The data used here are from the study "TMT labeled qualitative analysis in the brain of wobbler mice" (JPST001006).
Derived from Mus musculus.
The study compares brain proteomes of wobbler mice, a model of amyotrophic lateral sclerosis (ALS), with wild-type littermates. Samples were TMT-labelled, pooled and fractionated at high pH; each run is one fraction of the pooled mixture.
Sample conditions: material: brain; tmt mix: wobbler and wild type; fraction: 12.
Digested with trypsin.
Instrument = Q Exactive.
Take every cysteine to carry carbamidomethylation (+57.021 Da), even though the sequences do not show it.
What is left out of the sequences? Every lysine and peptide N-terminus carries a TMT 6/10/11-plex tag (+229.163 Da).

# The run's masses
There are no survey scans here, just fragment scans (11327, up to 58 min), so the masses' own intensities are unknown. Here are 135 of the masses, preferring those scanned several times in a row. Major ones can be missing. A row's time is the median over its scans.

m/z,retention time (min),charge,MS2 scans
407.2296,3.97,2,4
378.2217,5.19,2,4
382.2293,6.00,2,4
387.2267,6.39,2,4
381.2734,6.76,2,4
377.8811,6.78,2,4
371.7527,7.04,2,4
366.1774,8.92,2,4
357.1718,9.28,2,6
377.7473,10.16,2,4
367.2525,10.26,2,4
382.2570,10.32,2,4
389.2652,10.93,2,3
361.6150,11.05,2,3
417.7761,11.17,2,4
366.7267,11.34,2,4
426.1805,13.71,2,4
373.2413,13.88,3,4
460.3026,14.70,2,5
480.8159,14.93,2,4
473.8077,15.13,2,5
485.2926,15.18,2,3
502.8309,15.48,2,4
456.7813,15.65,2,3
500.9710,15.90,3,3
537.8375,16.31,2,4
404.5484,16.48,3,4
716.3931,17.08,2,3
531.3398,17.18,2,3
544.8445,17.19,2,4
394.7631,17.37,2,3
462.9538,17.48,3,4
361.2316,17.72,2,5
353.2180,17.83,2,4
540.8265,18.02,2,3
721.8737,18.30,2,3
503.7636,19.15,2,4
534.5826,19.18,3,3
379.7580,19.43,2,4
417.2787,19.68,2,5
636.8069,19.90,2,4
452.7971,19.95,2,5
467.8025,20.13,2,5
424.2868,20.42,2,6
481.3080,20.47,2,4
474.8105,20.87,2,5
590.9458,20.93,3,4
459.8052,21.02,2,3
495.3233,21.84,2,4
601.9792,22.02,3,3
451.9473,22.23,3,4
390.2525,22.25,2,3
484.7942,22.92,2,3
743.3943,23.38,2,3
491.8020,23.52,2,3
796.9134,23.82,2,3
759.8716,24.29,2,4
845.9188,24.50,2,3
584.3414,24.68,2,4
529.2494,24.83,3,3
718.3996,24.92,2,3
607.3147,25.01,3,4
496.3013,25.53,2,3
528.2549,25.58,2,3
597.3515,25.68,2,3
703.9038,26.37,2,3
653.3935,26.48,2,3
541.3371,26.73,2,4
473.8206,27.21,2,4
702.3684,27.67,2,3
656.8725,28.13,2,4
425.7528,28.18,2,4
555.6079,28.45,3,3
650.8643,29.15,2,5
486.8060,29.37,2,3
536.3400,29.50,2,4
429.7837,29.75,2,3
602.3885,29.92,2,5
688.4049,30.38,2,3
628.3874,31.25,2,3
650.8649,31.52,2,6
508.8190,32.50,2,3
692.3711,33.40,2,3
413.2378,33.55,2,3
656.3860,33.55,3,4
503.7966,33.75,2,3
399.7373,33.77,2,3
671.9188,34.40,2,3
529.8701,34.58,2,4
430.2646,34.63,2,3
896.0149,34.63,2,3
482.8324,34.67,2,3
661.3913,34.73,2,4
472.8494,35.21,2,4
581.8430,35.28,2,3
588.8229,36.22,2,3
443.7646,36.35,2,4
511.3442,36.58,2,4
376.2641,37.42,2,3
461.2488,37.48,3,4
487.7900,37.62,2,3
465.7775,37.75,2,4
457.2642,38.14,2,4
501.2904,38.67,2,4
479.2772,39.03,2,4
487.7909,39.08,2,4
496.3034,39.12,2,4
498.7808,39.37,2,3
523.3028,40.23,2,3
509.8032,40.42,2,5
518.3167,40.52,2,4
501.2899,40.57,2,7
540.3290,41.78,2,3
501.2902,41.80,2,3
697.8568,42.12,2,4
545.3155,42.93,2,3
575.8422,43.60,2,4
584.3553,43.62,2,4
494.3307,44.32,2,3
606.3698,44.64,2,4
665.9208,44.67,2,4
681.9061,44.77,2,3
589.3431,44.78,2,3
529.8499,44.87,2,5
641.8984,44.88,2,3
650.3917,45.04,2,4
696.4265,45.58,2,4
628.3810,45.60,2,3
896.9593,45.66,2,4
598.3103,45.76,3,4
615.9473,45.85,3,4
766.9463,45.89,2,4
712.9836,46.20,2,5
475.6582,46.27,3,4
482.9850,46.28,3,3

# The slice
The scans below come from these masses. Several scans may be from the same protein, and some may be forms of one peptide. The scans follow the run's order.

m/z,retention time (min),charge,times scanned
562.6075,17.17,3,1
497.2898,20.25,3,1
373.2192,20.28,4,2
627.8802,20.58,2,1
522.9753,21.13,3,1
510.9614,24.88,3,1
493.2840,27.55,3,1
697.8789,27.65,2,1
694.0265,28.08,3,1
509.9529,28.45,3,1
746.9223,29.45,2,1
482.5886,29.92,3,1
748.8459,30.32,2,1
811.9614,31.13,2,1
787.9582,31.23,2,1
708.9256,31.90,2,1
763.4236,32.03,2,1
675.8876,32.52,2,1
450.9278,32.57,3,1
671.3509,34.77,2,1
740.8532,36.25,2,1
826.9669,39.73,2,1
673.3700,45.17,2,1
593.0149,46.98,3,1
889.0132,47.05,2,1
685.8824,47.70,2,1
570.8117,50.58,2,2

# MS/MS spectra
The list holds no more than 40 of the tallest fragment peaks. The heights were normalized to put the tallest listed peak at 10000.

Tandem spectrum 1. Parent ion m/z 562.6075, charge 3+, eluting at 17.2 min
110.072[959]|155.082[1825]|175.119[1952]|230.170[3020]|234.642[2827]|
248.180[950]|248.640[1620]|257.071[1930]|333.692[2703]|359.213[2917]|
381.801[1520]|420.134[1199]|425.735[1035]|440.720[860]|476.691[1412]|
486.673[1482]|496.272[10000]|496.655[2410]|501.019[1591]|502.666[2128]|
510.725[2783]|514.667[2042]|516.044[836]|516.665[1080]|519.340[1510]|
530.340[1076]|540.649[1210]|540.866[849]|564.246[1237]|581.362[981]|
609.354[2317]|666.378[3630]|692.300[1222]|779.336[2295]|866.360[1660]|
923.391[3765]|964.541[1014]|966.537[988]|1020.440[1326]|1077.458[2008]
Assignment: EHLGPGSSQEMER
Confidence: very strong
Runners-up: none found
Source protein: Secretogranin-2 (Scg2, Q03517)
What each peak is: 496.27 b2; 923.39 y8; 666.38 b4; 230.17 intact tag; 359.21 b1; 510.73 y9 2+; 333.69 b4 2+; 609.35 b3; 779.34 y6; 1077.46 y10; 175.12 y1; 155.08 int(GP); 866.36 y7; 248.64 b2 2+; 1020.44 y9; 564.25 y4; 692.30 y5; 581.36 a3; 110.07 imm. H

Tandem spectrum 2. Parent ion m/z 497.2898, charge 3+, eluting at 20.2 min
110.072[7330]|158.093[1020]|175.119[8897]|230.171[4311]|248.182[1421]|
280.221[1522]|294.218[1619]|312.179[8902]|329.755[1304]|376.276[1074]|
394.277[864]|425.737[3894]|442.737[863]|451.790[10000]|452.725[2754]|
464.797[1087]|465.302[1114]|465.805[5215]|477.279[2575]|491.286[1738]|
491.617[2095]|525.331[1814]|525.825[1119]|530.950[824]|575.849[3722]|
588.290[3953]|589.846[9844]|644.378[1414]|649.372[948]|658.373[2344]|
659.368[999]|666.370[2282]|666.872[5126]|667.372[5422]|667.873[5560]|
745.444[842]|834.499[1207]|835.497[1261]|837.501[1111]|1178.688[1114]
Assignment: KVTDFEHR
Confidence: very strong
Runners-up: none found
Source protein: ATP-dependent 6-phosphofructokinase, platelet type (Pfkp, Q9WUA3)
What each peak is: 451.79 b4 2+; 589.85 b6 2+; 312.18 y2; 175.12 y1; 110.07 imm. H; 230.17 intact tag; 588.29 y4; 658.37 b7 2+; 491.62 prec-NH3 3+; 491.29 prec-H2O 3+; 294.22 b1 2+; 1178.69 b6; 158.09 y1-NH3; 649.37 b7-H2O 2+; 394.28 b3 2+

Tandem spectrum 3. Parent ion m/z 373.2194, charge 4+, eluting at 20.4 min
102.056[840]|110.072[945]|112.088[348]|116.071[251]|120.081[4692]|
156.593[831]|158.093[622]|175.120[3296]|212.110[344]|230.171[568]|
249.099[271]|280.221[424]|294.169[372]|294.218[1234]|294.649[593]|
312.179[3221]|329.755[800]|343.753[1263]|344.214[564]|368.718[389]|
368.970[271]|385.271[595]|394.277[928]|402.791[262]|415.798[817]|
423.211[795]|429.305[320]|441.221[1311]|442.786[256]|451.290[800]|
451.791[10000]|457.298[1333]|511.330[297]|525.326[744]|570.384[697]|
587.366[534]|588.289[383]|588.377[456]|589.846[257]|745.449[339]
The same neutral mass as scan 2, in a different charge state and at about the same time. Shared peaks include scan 2's b1 2+, b3 2+, b4 2+, b6 2+, y1, y2 and y4.
Assignment: KVTDFEHR
Confidence: very strong
Runners-up: none found
Source protein: ATP-dependent 6-phosphofructokinase, platelet type (Pfkp, Q9WUA3)
What each peak is: 451.79 b4 2+; 120.08 imm. F; 175.12 y1; 312.18 y2; 441.22 y3; 343.75 b2 2+; 294.22 b1 2+; 110.07 imm. H; 394.28 b3 2+; 102.06 imm. E; 156.59 y2 2+; 423.21 y3-H2O; 525.33 b5 2+; 158.09 y1-NH3; 385.27 b3-H2O 2+; 294.65 y4 2+; 230.17 intact tag; 368.72 prec-H2O 4+; 588.29 y4; 294.17 y2-H2O; 112.09 imm. R-NH3; 212.11 y3-H2O 2+; 368.97 prec-H2O 4+ isotope; 589.85 b6 2+; 442.79 b4-H2O 2+

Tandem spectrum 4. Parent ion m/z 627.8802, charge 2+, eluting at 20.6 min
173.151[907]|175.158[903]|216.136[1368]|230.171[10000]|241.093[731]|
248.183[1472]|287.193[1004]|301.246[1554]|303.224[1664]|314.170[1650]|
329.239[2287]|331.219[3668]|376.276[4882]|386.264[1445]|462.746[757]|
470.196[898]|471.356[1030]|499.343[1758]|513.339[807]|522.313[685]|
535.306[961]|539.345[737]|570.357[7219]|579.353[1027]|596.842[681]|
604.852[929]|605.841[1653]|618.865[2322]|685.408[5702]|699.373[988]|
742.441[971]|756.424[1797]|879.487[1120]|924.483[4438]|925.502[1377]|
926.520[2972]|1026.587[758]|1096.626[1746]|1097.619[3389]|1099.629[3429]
Assignment: VGIADGHK
Confidence: very strong
Runners-up: none found
Source protein: ATP-dependent 6-phosphofructokinase, platelet type (Pfkp, Q9WUA3)
What each peak is: 230.17 intact tag; 570.36 y3; 685.41 b5; 376.28 y1; 926.52 y7; 618.87 prec-H2O 2+; 329.24 b1; 756.42 y5; 499.34 b3; 301.25 a1; 386.26 b2; 879.49 b7; 471.36 a3; 742.44 b6; 513.34 y2

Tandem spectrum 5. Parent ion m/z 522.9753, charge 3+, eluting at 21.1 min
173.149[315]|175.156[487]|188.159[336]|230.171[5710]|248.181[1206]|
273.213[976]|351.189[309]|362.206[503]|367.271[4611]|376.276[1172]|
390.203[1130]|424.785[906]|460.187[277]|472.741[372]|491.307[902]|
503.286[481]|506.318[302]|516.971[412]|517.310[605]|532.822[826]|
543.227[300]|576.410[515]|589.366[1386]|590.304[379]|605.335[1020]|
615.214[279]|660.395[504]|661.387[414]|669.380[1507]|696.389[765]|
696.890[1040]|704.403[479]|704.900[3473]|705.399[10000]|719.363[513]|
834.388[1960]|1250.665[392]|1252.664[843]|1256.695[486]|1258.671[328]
Assignment: WSSDEKK
Confidence: moderate
Runners-up: WSSEDKK (very weak)
The peaks leave doubt about the order of one residue pair.
Source protein: Transcriptional repressor protein YY1 (Yy1, Q00899), if the peptide is right
What each peak is for the first candidate: 230.17 intact tag; 367.27 y2 2+; 834.39 b5; 376.28 y1; 532.82 y5 2+; 517.31 prec-H2O 3+ isotope; 503.29 b2; 516.97 prec-H2O 3+

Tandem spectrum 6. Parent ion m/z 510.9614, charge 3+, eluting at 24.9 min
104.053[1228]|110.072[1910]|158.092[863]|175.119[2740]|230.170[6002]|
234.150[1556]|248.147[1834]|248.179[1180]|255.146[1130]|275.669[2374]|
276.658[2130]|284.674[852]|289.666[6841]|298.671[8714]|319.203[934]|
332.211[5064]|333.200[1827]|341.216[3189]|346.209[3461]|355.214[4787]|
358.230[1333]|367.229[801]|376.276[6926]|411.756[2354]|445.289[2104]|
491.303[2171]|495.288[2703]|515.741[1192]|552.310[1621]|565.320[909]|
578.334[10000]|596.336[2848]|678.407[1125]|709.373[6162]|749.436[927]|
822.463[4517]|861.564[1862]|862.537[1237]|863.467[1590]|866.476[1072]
Assignment: QHTILMSDK
Confidence: very strong
Runners-up: none found
Source protein: Microtubule-actin cross-linking factor 1, isoforms 1/2/3/4 (Macf1, Q9QXZ0)
What each peak is: 578.33 y3; 298.67 b3 2+; 376.28 y1; 709.37 y4; 230.17 intact tag; 355.21 b4 2+; 822.46 y5; 346.21 b4-H2O 2+; 596.34 b3; 495.29 b2; 411.76 b5 2+; 491.30 y2; 110.07 imm. H; 248.15 b2 2+; 358.23 b1; 104.05 imm. M

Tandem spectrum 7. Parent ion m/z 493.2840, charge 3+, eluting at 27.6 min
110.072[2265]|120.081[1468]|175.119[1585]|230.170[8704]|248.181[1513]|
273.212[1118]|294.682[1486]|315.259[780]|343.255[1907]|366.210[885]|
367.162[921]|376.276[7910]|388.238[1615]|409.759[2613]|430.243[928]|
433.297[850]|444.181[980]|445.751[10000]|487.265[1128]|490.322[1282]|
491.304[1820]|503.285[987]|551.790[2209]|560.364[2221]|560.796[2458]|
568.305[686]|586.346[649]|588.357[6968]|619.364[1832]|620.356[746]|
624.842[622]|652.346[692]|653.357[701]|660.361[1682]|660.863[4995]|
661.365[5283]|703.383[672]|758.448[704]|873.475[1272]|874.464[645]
Assignment: LFERDPDK
Confidence: very strong
Runners-up: none found
Source protein: Protein kinase C delta type (Prkcd, P28867)
What each peak is: 445.75 b5 2+; 230.17 intact tag; 376.28 y1; 588.36 y3; 551.79 b7 2+; 343.26 b1; 619.36 b3; 491.30 y2; 388.24 b4 2+; 294.68 y3 2+; 120.08 imm. F; 490.32 b2; 873.48 b5-NH3; 430.24 y5 2+; 315.26 a1; 758.45 b4-NH3; 568.31 y7 2+; 703.38 y4

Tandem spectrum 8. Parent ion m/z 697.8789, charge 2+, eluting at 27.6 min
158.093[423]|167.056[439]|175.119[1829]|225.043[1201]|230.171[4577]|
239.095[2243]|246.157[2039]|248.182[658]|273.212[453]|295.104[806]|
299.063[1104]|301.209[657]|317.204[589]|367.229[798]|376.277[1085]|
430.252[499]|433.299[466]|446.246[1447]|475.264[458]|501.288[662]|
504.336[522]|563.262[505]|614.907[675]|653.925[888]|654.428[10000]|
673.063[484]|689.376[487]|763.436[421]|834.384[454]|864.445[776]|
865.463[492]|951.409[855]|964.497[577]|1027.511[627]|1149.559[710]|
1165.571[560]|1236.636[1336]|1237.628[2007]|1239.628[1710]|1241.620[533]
Assignment: AEAMQMAGK
Confidence: strong
Runners-up: none found
Source protein: Dihydroxyacetone phosphate acyltransferase (Gnpat, P98192)
What each peak is: 230.17 intact tag; 376.28 y1; 501.29 b3; 301.21 b1; 504.34 y3; 430.25 b2; 689.38 prec-NH3 2+; 433.30 y2; 273.21 a1; 763.44 y5

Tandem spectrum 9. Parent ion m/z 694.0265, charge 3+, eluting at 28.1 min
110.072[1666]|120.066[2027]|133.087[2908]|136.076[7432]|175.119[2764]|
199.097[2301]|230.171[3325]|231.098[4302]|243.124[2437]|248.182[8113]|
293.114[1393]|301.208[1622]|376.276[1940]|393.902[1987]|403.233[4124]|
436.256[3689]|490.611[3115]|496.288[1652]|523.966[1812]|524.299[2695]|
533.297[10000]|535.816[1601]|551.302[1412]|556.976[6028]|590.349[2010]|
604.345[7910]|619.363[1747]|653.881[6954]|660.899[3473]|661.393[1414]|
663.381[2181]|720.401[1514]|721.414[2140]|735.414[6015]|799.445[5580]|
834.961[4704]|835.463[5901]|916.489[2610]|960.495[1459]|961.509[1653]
Assignment: unassigned

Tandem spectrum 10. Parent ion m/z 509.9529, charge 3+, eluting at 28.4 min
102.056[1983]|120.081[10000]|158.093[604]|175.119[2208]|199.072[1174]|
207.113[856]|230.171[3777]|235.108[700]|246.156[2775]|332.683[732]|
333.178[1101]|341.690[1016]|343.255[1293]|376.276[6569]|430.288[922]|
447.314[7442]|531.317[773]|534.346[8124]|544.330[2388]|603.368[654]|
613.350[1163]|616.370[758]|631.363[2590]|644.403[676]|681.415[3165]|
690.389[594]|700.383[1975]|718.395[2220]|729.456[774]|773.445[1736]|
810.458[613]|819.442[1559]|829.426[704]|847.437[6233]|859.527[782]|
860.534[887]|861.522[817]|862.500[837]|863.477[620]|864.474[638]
Assignment: ISNSSEFSAK
Confidence: very strong
Runners-up: none found
Source protein: Pleckstrin and Sec7 domain containing 3 (Psd3, Q8C0E9)
What each peak is: 120.08 imm. F; 534.35 y3; 447.31 y2; 376.28 y1; 847.44 b6; 230.17 intact tag; 681.42 y4; 631.36 b4; 544.33 b3; 718.40 b5; 102.06 imm. E; 700.38 b5-H2O; 819.44 a6; 343.26 b1; 613.35 b4-H2O; 430.29 b2; 207.11 int(FS-CO); 829.43 b6-H2O; 235.11 int(FS); 603.37 a4; 810.46 y5

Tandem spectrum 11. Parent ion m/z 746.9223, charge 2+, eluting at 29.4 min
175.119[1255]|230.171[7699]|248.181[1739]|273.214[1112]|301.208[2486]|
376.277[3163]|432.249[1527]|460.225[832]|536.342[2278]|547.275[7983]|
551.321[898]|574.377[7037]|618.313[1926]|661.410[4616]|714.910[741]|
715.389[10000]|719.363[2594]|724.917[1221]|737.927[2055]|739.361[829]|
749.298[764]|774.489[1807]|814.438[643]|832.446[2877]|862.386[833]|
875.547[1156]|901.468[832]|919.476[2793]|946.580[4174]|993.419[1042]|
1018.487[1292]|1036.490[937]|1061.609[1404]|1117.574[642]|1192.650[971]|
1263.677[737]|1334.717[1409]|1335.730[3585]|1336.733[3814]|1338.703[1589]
Assignment: AMDATLSPTK
Confidence: very strong
Runners-up: none found
Source protein: Microtubule-actin cross-linking factor 1, isoforms 1/2/3/4 (Macf1, Q9QXZ0)
What each peak is: 547.28 b3; 230.17 intact tag; 574.38 y3; 661.41 y4; 946.58 y7; 376.28 y1; 832.45 b6; 919.48 b7; 719.36 b5; 301.21 b1; 737.93 prec-H2O 2+; 618.31 b4; 774.49 y5; 432.25 b2; 1061.61 y8; 875.55 y6; 273.21 a1; 1192.65 y9; 901.47 b7-H2O; 814.44 b6-H2O; 1117.57 b9

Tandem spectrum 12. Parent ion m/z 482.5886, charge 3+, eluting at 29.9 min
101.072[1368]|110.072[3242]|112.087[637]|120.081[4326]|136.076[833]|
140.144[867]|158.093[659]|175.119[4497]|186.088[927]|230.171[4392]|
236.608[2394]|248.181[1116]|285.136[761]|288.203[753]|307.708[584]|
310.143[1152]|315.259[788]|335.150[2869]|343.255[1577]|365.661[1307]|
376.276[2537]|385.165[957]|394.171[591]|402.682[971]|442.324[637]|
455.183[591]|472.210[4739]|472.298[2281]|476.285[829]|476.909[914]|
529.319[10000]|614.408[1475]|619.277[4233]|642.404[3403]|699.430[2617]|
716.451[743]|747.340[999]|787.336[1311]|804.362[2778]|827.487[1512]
Assignment: LEGIGQFHCR
Confidence: very strong
Runners-up: none found
Source protein: Microtubule-actin cross-linking factor 1, isoforms 1/2/3/4 (Macf1, Q9QXZ0)
What each peak is: 529.32 b3; 472.21 y3; 175.12 y1; 230.17 intact tag; 120.08 imm. F; 619.28 y4; 642.40 b4; 110.07 imm. H; 335.15 y2; 804.36 y6; 699.43 b5; 236.61 y3 2+; 472.30 b2; 343.26 b1; 827.49 b6; 614.41 a4; 101.07 imm. Q; 787.34 y6-NH3; 365.66 y5-NH3 2+; 310.14 y4 2+; 747.34 y5; 402.68 y6 2+; 186.09 int(GQ); 476.91 prec-NH3 3+; 315.26 a1; 285.14 int(FH); 158.09 y1-NH3; 112.09 imm. R-NH3; 455.18 y3-NH3; 394.17 y6-NH3 2+

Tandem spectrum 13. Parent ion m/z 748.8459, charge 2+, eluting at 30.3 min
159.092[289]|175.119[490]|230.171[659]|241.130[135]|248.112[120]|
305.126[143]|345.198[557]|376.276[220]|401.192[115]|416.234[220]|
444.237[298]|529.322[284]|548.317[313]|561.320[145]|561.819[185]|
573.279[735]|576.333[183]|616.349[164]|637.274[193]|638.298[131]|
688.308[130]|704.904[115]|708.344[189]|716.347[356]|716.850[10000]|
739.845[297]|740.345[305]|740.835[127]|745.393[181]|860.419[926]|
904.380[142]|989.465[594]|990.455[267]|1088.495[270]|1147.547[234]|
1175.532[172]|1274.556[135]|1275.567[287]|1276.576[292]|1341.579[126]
Assignment: DALSEDEWM(+15.99)R
Confidence: very strong
Runners-up: none found
Source protein: Secretogranin-2 (Scg2, Q03517)
What each peak is: 716.85 prec-CH4SO 2+; 860.42 b6; 573.28 y4-CH4SO; 230.17 intact tag; 989.47 b7; 345.20 b1; 175.12 y1; 740.35 prec-H2O 2+ isotope; 444.24 y3-CH4SO; 739.85 prec-H2O 2+; 159.09 imm. W; 529.32 b3; 1088.50 y9-CH4SO; 1147.55 a8; 416.23 b2; 637.27 y4; 745.39 b5; 1175.53 b8; 616.35 b4; 305.13 y2-NH3; 904.38 y7-CH4SO; 688.31 y5-CH4SO

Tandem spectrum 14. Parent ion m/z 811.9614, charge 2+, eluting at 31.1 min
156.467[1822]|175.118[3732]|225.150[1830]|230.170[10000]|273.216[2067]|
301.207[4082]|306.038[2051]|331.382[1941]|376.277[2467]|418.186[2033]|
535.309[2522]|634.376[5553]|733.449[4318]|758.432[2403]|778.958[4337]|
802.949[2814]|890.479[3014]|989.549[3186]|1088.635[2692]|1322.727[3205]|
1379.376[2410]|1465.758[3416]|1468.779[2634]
Assignment: AYAVVGGPPGGPPVR
Confidence: strong
Runners-up: none found
Source protein: Segment polarity protein dishevelled homolog DVL-1 (Dvl1, P51141)
What each peak is: 230.17 intact tag; 634.38 b4; 733.45 b5; 301.21 b1; 175.12 y1; 1322.73 y14; 989.55 y11; 890.48 y10; 802.95 prec-H2O 2+; 1088.64 y12; 535.31 b3; 273.22 a1

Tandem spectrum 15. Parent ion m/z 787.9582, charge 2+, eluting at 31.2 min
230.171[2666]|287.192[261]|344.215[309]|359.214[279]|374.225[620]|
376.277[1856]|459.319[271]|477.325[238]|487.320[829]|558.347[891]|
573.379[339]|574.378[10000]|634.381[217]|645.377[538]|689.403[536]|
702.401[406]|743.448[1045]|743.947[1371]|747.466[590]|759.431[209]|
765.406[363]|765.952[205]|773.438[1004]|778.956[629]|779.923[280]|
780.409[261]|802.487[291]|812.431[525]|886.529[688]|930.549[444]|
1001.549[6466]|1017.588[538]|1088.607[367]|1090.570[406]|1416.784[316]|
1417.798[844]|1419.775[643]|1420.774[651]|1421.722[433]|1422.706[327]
Assignment: GSLASGALDPTK
Confidence: very strong
Runners-up: none found
Source protein: Breakpoint cluster region protein (Bcr, Q6PAJ1)
What each peak is: 574.38 y3; 1001.55 b9; 230.17 intact tag; 376.28 y1; 773.44 b7; 558.35 b4; 886.53 b8; 778.96 prec-H2O 2+; 374.23 b2; 1017.59 y8; 645.38 b5; 689.40 y4; 930.55 y7; 702.40 b6; 1088.61 y9; 802.49 y5; 459.32 a3; 287.19 b1; 477.33 y2

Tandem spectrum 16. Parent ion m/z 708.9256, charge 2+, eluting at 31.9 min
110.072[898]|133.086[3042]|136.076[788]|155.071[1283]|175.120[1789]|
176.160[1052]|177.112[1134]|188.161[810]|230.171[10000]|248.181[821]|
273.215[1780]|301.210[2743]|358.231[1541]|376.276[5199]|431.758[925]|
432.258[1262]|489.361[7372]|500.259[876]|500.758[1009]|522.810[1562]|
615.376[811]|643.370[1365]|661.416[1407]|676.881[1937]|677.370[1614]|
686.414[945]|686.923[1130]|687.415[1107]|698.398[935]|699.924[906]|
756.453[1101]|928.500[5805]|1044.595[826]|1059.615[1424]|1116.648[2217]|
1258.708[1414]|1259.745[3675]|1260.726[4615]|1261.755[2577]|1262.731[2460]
Assignment: AGPTSLGDIK
Confidence: very strong
Runners-up: none found
Source protein: TRAF-type zinc finger domain-containing protein 1 (Trafd1, Q3UDK1)
What each peak is: 230.17 intact tag; 489.36 y2; 928.50 b8; 376.28 y1; 301.21 b1; 1116.65 y9; 273.22 a1; 358.23 b2; 1059.62 y8; 661.42 y4; 643.37 b5; 756.45 b6; 699.92 prec-H2O 2+

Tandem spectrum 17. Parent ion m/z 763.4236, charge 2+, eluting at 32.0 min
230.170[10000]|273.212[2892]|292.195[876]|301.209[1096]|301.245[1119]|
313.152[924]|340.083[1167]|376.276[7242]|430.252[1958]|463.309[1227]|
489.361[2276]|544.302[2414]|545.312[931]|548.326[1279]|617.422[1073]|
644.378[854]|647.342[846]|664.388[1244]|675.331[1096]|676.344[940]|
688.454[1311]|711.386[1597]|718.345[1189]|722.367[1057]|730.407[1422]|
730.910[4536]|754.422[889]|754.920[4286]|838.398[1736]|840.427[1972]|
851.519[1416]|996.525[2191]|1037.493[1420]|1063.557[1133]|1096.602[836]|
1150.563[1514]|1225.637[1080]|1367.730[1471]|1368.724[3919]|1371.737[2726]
Assignment: AENMYAQIK
Confidence: very strong
Runners-up: none found
Source protein: Microtubule-actin cross-linking factor 1, isoforms 1/2/3/4 (Macf1, Q9QXZ0)
What each peak is: 230.17 intact tag; 376.28 y1; 754.92 prec-NH3 2+; 273.21 a1; 544.30 b3; 489.36 y2; 430.25 b2; 838.40 b5; 1150.56 b8; 1037.49 b7; 851.52 y5; 688.45 y4; 301.21 b1; 675.33 b4; 1225.64 y8; 617.42 y3; 754.42 prec-H2O 2+; 647.34 a4; 1096.60 y7

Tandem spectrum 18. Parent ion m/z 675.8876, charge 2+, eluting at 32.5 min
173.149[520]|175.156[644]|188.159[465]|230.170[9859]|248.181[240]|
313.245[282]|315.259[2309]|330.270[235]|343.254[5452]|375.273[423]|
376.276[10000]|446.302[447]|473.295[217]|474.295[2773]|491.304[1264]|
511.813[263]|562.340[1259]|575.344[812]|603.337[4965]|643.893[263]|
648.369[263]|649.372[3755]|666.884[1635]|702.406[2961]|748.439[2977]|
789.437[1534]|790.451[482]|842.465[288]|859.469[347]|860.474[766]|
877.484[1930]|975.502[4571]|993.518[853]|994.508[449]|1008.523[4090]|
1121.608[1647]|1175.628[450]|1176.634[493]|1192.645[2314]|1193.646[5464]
Assignment: LMEVSADK
Confidence: very strong
Runners-up: none found
Source protein: Lupus La protein homolog (Ssb, P32067)
What each peak is: 376.28 y1; 230.17 intact tag; 343.25 b1; 603.34 b3; 975.50 b7; 1008.52 y7; 649.37 y4; 748.44 y5; 702.41 b4; 474.30 b2; 315.26 a1; 877.48 y6; 666.88 prec-H2O 2+; 789.44 b5; 491.30 y2; 562.34 y3; 575.34 a3; 860.47 b6; 446.30 a2; 859.47 y6-H2O; 842.47 b6-H2O; 473.30 y2-H2O

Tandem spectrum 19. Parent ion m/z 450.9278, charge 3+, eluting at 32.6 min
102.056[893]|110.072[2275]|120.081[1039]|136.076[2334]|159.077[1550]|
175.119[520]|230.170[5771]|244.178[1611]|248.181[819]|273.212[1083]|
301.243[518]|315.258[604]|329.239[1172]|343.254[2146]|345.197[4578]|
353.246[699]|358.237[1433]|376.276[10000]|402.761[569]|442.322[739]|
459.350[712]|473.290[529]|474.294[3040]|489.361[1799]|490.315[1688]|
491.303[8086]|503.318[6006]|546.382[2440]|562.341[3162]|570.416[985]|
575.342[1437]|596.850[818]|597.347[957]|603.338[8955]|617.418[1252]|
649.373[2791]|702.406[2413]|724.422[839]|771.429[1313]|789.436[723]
Same neutral mass as scan 18, in a different charge state and at about the same time. Recurring here: that scan's b2, b3, b4, b5, y1, y2, y3 and y4.
Assignment: LMEVSADK
Confidence: very strong
Runners-up: none found
Source protein: Lupus La protein homolog (Ssb, P32067)
What each peak is: 376.28 y1; 603.34 b3; 491.30 y2; 230.17 intact tag; 562.34 y3; 474.29 b2; 649.37 y4; 702.41 b4; 343.25 b1; 159.08 int(SA); 575.34 a3; 771.43 b5-H2O; 102.06 imm. E; 789.44 b5; 315.26 a1; 473.29 y2-H2O

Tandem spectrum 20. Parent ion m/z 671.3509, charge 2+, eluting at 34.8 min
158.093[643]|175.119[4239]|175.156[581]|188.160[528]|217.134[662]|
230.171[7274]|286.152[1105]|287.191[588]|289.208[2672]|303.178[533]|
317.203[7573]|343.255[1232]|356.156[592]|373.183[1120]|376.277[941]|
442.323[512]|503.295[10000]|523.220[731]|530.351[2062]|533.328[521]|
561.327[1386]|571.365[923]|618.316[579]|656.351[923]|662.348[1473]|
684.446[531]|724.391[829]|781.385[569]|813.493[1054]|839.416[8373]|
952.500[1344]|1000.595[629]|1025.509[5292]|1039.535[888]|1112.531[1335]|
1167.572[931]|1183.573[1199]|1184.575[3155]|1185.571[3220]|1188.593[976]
Assignment: SPFYDLSQR
Confidence: very strong
Runners-up: none found
Source protein: G protein-activated inward rectifier potassium channel 1 (Kcnj3, P63250)
What each peak is: 503.30 y4; 839.42 b5; 317.20 b1; 230.17 intact tag; 1025.51 y8; 175.12 y1; 289.21 a1; 662.35 prec-H2O 2+; 561.33 b3; 952.50 b6; 373.18 y3-NH3; 286.15 y2-NH3; 1039.54 b7; 724.39 b4; 523.22 int(PFYD); 158.09 y1-NH3; 618.32 y5; 781.39 y6; 303.18 y2; 533.33 a3
Apparently also in the isolation window: LVEIEPGK (2+), giving 376.28 y1; 442.32 b2; 530.35 y3; 571.37 b3; 684.45 b4; 813.49 b5; 1000.60 y7

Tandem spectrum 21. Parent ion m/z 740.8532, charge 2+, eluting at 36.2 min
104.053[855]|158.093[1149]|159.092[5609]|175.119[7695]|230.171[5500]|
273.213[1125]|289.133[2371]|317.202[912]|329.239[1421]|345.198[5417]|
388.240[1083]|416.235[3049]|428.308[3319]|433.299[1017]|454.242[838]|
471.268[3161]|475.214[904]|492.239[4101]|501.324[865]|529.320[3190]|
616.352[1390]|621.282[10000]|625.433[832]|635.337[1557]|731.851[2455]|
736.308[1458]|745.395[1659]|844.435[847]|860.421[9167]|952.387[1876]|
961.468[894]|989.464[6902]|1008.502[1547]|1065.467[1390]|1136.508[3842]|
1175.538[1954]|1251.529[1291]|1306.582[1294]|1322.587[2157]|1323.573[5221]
Relative to scan 13, this peptide measures about 15.99 Da lighter. Recurring here: scan 13's b2, b3, b4, b5, b6, b7, b8 and y1. Shifted by that mass: scan 13's y4 to 621.28.
Assignment: DALSEDEWMR
Confidence: very strong
Runners-up: none found
Source protein: Secretogranin-2 (Scg2, Q03517)
What each peak is: 621.28 y4; 860.42 b6; 175.12 y1; 989.46 b7; 159.09 imm. W; 230.17 intact tag; 345.20 b1; 492.24 y3; 1136.51 y9; 529.32 b3; 416.24 b2; 731.85 prec-H2O 2+; 289.13 y2-NH3; 1175.54 b8; 952.39 y7; 745.40 b5; 736.31 y5; 616.35 b4; 1065.47 y8; 1306.58 b9; 158.09 y1-NH3; 388.24 a2; 317.20 a1; 475.21 y3-NH3; 961.47 a7; 501.32 a3; 104.05 imm. M

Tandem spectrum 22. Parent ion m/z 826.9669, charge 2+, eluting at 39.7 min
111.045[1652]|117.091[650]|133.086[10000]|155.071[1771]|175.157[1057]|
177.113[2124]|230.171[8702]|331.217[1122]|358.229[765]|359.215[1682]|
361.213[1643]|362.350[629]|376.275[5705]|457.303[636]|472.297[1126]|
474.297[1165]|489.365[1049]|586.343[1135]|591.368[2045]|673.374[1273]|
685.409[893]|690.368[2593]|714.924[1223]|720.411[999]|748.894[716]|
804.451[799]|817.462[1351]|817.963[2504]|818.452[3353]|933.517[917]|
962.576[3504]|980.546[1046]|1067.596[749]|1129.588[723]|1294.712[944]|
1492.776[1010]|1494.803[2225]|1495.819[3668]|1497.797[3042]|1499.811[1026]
Assignment: ELNSFLESQK
Confidence: very strong
Runners-up: none found
Source protein: Serine/threonine-protein kinase TAO1 (Taok1, Q5F2E8)
What each peak is: 230.17 intact tag; 376.28 y1; 818.45 prec-NH3 2+; 817.96 prec-H2O 2+; 591.37 y3; 359.22 b1; 673.37 b4; 586.34 b3; 472.30 b2; 331.22 a1; 720.41 y4; 1294.71 y9; 933.52 b6; 1067.60 y7

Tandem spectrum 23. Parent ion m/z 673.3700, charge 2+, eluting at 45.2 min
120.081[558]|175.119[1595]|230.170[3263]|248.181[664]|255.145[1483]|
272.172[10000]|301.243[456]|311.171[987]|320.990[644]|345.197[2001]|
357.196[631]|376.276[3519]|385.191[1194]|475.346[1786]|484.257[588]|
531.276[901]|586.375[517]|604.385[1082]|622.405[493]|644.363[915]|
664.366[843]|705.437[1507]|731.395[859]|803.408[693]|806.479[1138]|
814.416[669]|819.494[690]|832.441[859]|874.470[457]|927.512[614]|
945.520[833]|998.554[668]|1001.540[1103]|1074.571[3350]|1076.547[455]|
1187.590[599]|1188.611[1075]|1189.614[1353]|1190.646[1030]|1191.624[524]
Assignment: DWLSTLEPR
Confidence: very strong
Runners-up: none found
Source protein: Vacuolar protein sorting-associated protein 51 homolog (Vps51, Q3UVL4)
What each peak is: 272.17 y2; 1074.57 b7; 230.17 intact tag; 345.20 b1; 175.12 y1; 255.15 y2-NH3; 1001.54 y8; 644.36 b3; 531.28 b2; 731.40 b4; 832.44 b5; 664.37 prec-H2O 2+; 945.52 b6; 927.51 b6-H2O

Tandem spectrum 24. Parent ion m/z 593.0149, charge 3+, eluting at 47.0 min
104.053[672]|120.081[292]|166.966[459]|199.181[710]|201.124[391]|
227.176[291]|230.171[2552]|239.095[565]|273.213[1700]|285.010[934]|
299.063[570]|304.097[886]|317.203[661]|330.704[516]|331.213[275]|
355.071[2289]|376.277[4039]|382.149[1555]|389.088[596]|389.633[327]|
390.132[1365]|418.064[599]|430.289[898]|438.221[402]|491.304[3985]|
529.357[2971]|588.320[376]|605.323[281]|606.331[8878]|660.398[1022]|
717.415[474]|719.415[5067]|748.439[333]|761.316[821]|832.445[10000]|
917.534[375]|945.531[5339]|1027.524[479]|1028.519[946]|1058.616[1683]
Assignment: TVVMGDLLIDDK
Confidence: strong
Runners-up: none found
Source protein: 5'(3')-deoxyribonucleotidase, cytosolic type (Nt5c, Q9JM14)
What each peak is: 832.45 b6; 606.33 y3; 945.53 b7; 719.42 y4; 376.28 y1; 491.30 y2; 529.36 b3; 230.17 intact tag; 1058.62 b8; 660.40 b4; 430.29 b2; 304.10 int(MGD); 199.18 int(LL-CO); 104.05 imm. M; 717.42 b5; 588.32 y3-H2O; 917.53 a7; 227.18 int(LL)

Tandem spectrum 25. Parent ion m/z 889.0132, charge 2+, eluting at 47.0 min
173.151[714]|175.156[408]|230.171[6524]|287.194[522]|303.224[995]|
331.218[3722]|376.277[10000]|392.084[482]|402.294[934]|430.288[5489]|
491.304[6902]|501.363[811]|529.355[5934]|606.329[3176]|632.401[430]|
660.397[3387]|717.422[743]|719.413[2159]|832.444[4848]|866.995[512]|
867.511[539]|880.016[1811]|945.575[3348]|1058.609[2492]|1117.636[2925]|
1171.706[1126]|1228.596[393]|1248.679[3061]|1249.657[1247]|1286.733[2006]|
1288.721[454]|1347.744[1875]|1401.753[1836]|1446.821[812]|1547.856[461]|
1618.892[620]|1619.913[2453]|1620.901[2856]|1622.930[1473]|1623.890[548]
Same neutral mass as scan 24, at another charge and at about the same time. Recurring here: scan 24's b4, b5, b6, b8, y1, y2, y3 and y4.
Assignment: TVVMGDLLIDDK
Confidence: very strong
Runners-up: none found
Source protein: 5'(3')-deoxyribonucleotidase, cytosolic type (Nt5c, Q9JM14)
What each peak is: 376.28 y1; 491.30 y2; 230.17 intact tag; 529.36 b3; 430.29 b2; 832.44 b6; 331.22 b1; 660.40 b4; 945.58 y6; 606.33 y3; 1248.68 y9; 1117.64 y8; 1058.61 b8; 719.41 y4; 1286.73 b10; 1347.74 y10; 1401.75 b11; 880.02 prec-H2O 2+; 1171.71 b9; 303.22 a1; 402.29 a2; 1446.82 y11; 501.36 a3; 717.42 b5; 632.40 a4

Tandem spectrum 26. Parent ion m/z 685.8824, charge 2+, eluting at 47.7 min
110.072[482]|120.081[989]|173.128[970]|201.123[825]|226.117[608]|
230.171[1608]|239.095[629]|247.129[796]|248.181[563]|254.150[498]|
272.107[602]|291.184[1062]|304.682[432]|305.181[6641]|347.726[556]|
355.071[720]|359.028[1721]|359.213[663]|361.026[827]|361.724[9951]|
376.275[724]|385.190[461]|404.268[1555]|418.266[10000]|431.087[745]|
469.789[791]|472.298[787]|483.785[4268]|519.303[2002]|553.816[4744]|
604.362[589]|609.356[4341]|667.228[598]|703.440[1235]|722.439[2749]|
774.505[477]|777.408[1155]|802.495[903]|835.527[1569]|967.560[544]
Assignment: ELHLLMASLD
Confidence: very strong
Runners-up: none found
Source protein: Katanin p80 WD40 repeat-containing subunit B1 (Katnb1, Q8BG40)
What each peak is: 418.27 b5 2+; 553.82 b8-H2O 2+; 609.36 b3; 483.79 b6 2+; 722.44 b4; 519.30 b7 2+; 230.17 intact tag; 835.53 b5; 173.13 int(SL-CO); 201.12 int(SL); 247.13 y2; 472.30 b2; 359.21 b1; 110.07 imm. H

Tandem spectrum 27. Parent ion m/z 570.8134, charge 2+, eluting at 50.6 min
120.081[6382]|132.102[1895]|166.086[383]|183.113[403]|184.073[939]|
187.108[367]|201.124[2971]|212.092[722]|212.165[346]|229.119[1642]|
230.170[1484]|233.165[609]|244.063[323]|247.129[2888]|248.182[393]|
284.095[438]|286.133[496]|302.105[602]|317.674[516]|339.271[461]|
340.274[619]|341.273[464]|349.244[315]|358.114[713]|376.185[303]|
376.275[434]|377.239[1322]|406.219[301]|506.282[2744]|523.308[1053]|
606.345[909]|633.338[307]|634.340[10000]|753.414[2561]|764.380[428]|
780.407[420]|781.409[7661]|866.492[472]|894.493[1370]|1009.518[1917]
Assignment: FEQFLDI
Confidence: very strong
Runners-up: none found
Source protein: Protein kinase C delta type (Prkcd, P28867)
What each peak is: 634.34 b3; 781.41 b4; 120.08 imm. F; 247.13 y2; 506.28 b2; 753.41 a4; 1009.52 b6; 132.10 y1; 229.12 y2-H2O; 230.17 intact tag; 894.49 b5; 377.24 b1; 606.35 a3; 866.49 a5; 764.38 y6; 349.24 a1; 376.19 int(FLD)

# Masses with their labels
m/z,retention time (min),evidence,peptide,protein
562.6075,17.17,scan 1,EHLGPGSSQEMER,Scg2
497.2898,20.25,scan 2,KVTDFEHR,Pfkp
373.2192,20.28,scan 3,KVTDFEHR,Pfkp
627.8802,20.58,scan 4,VGIADGHK,Pfkp
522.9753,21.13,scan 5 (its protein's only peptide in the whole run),WSSDEKK (uncertain),"Yy1, if the peptide is right (rests on one peptide)"
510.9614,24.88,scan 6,QHTILMSDK,Macf1
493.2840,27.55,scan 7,LFERDPDK,Prkcd
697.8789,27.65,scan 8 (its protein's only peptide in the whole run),AEAMQMAGK,Gnpat (rests on one peptide)
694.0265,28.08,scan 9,not assigned,-
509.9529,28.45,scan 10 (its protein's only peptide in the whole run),ISNSSEFSAK,Psd3 (rests on one peptide)
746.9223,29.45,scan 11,AMDATLSPTK,Macf1
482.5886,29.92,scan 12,LEGIGQFHCR,Macf1
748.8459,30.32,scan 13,DALSEDEWM(+15.99)R,Scg2
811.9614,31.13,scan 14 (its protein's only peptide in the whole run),AYAVVGGPPGGPPVR,Dvl1 (rests on one peptide)
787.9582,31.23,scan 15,GSLASGALDPTK,Bcr
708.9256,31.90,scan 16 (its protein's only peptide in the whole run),AGPTSLGDIK,Trafd1 (rests on one peptide)
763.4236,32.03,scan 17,AENMYAQIK,Macf1
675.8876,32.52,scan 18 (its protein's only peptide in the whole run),LMEVSADK,Ssb (rests on one peptide)
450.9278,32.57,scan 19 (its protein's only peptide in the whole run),LMEVSADK,Ssb (rests on one peptide)
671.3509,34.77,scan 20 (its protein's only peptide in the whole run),SPFYDLSQR,Kcnj3 (rests on one peptide)
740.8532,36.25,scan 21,DALSEDEWMR,Scg2
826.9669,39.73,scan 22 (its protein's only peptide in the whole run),ELNSFLESQK,Taok1 (rests on one peptide)
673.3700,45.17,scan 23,DWLSTLEPR,Vps51
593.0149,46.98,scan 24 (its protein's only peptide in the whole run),TVVMGDLLIDDK,Nt5c (rests on one peptide)
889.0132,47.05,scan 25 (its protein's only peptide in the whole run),TVVMGDLLIDDK,Nt5c (rests on one peptide)
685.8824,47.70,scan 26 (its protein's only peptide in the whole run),ELHLLMASLD,Katnb1 (rests on one peptide)
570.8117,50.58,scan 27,FEQFLDI,Prkcd

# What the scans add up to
- Scans 1, 13 and 21: 2 peptides of Secretogranin-2 (Scg2, Q03517). These scans cover residues 105-114 and 549-561 of its 617 residues.
- Scans 2, 3 and 4: 2 peptides of ATP-dependent 6-phosphofructokinase, platelet type (Pfkp, Q9WUA3). These scans cover residues 434-441 and 736-743 of its 784 residues.
- Scans 6, 11, 12 and 17: 4 peptides of Microtubule-actin cross-linking factor 1, isoforms 1/2/3/4 (Macf1, Q9QXZ0). These scans cover residues 332-340, 4452-4461, 5082-5091 and 5824-5832 of its 7354 residues.
- Scans 7 and 27: 2 peptides of Protein kinase C delta type (Prkcd, P28867). These scans cover residues 580-587 and 668-674 of its 674 residues.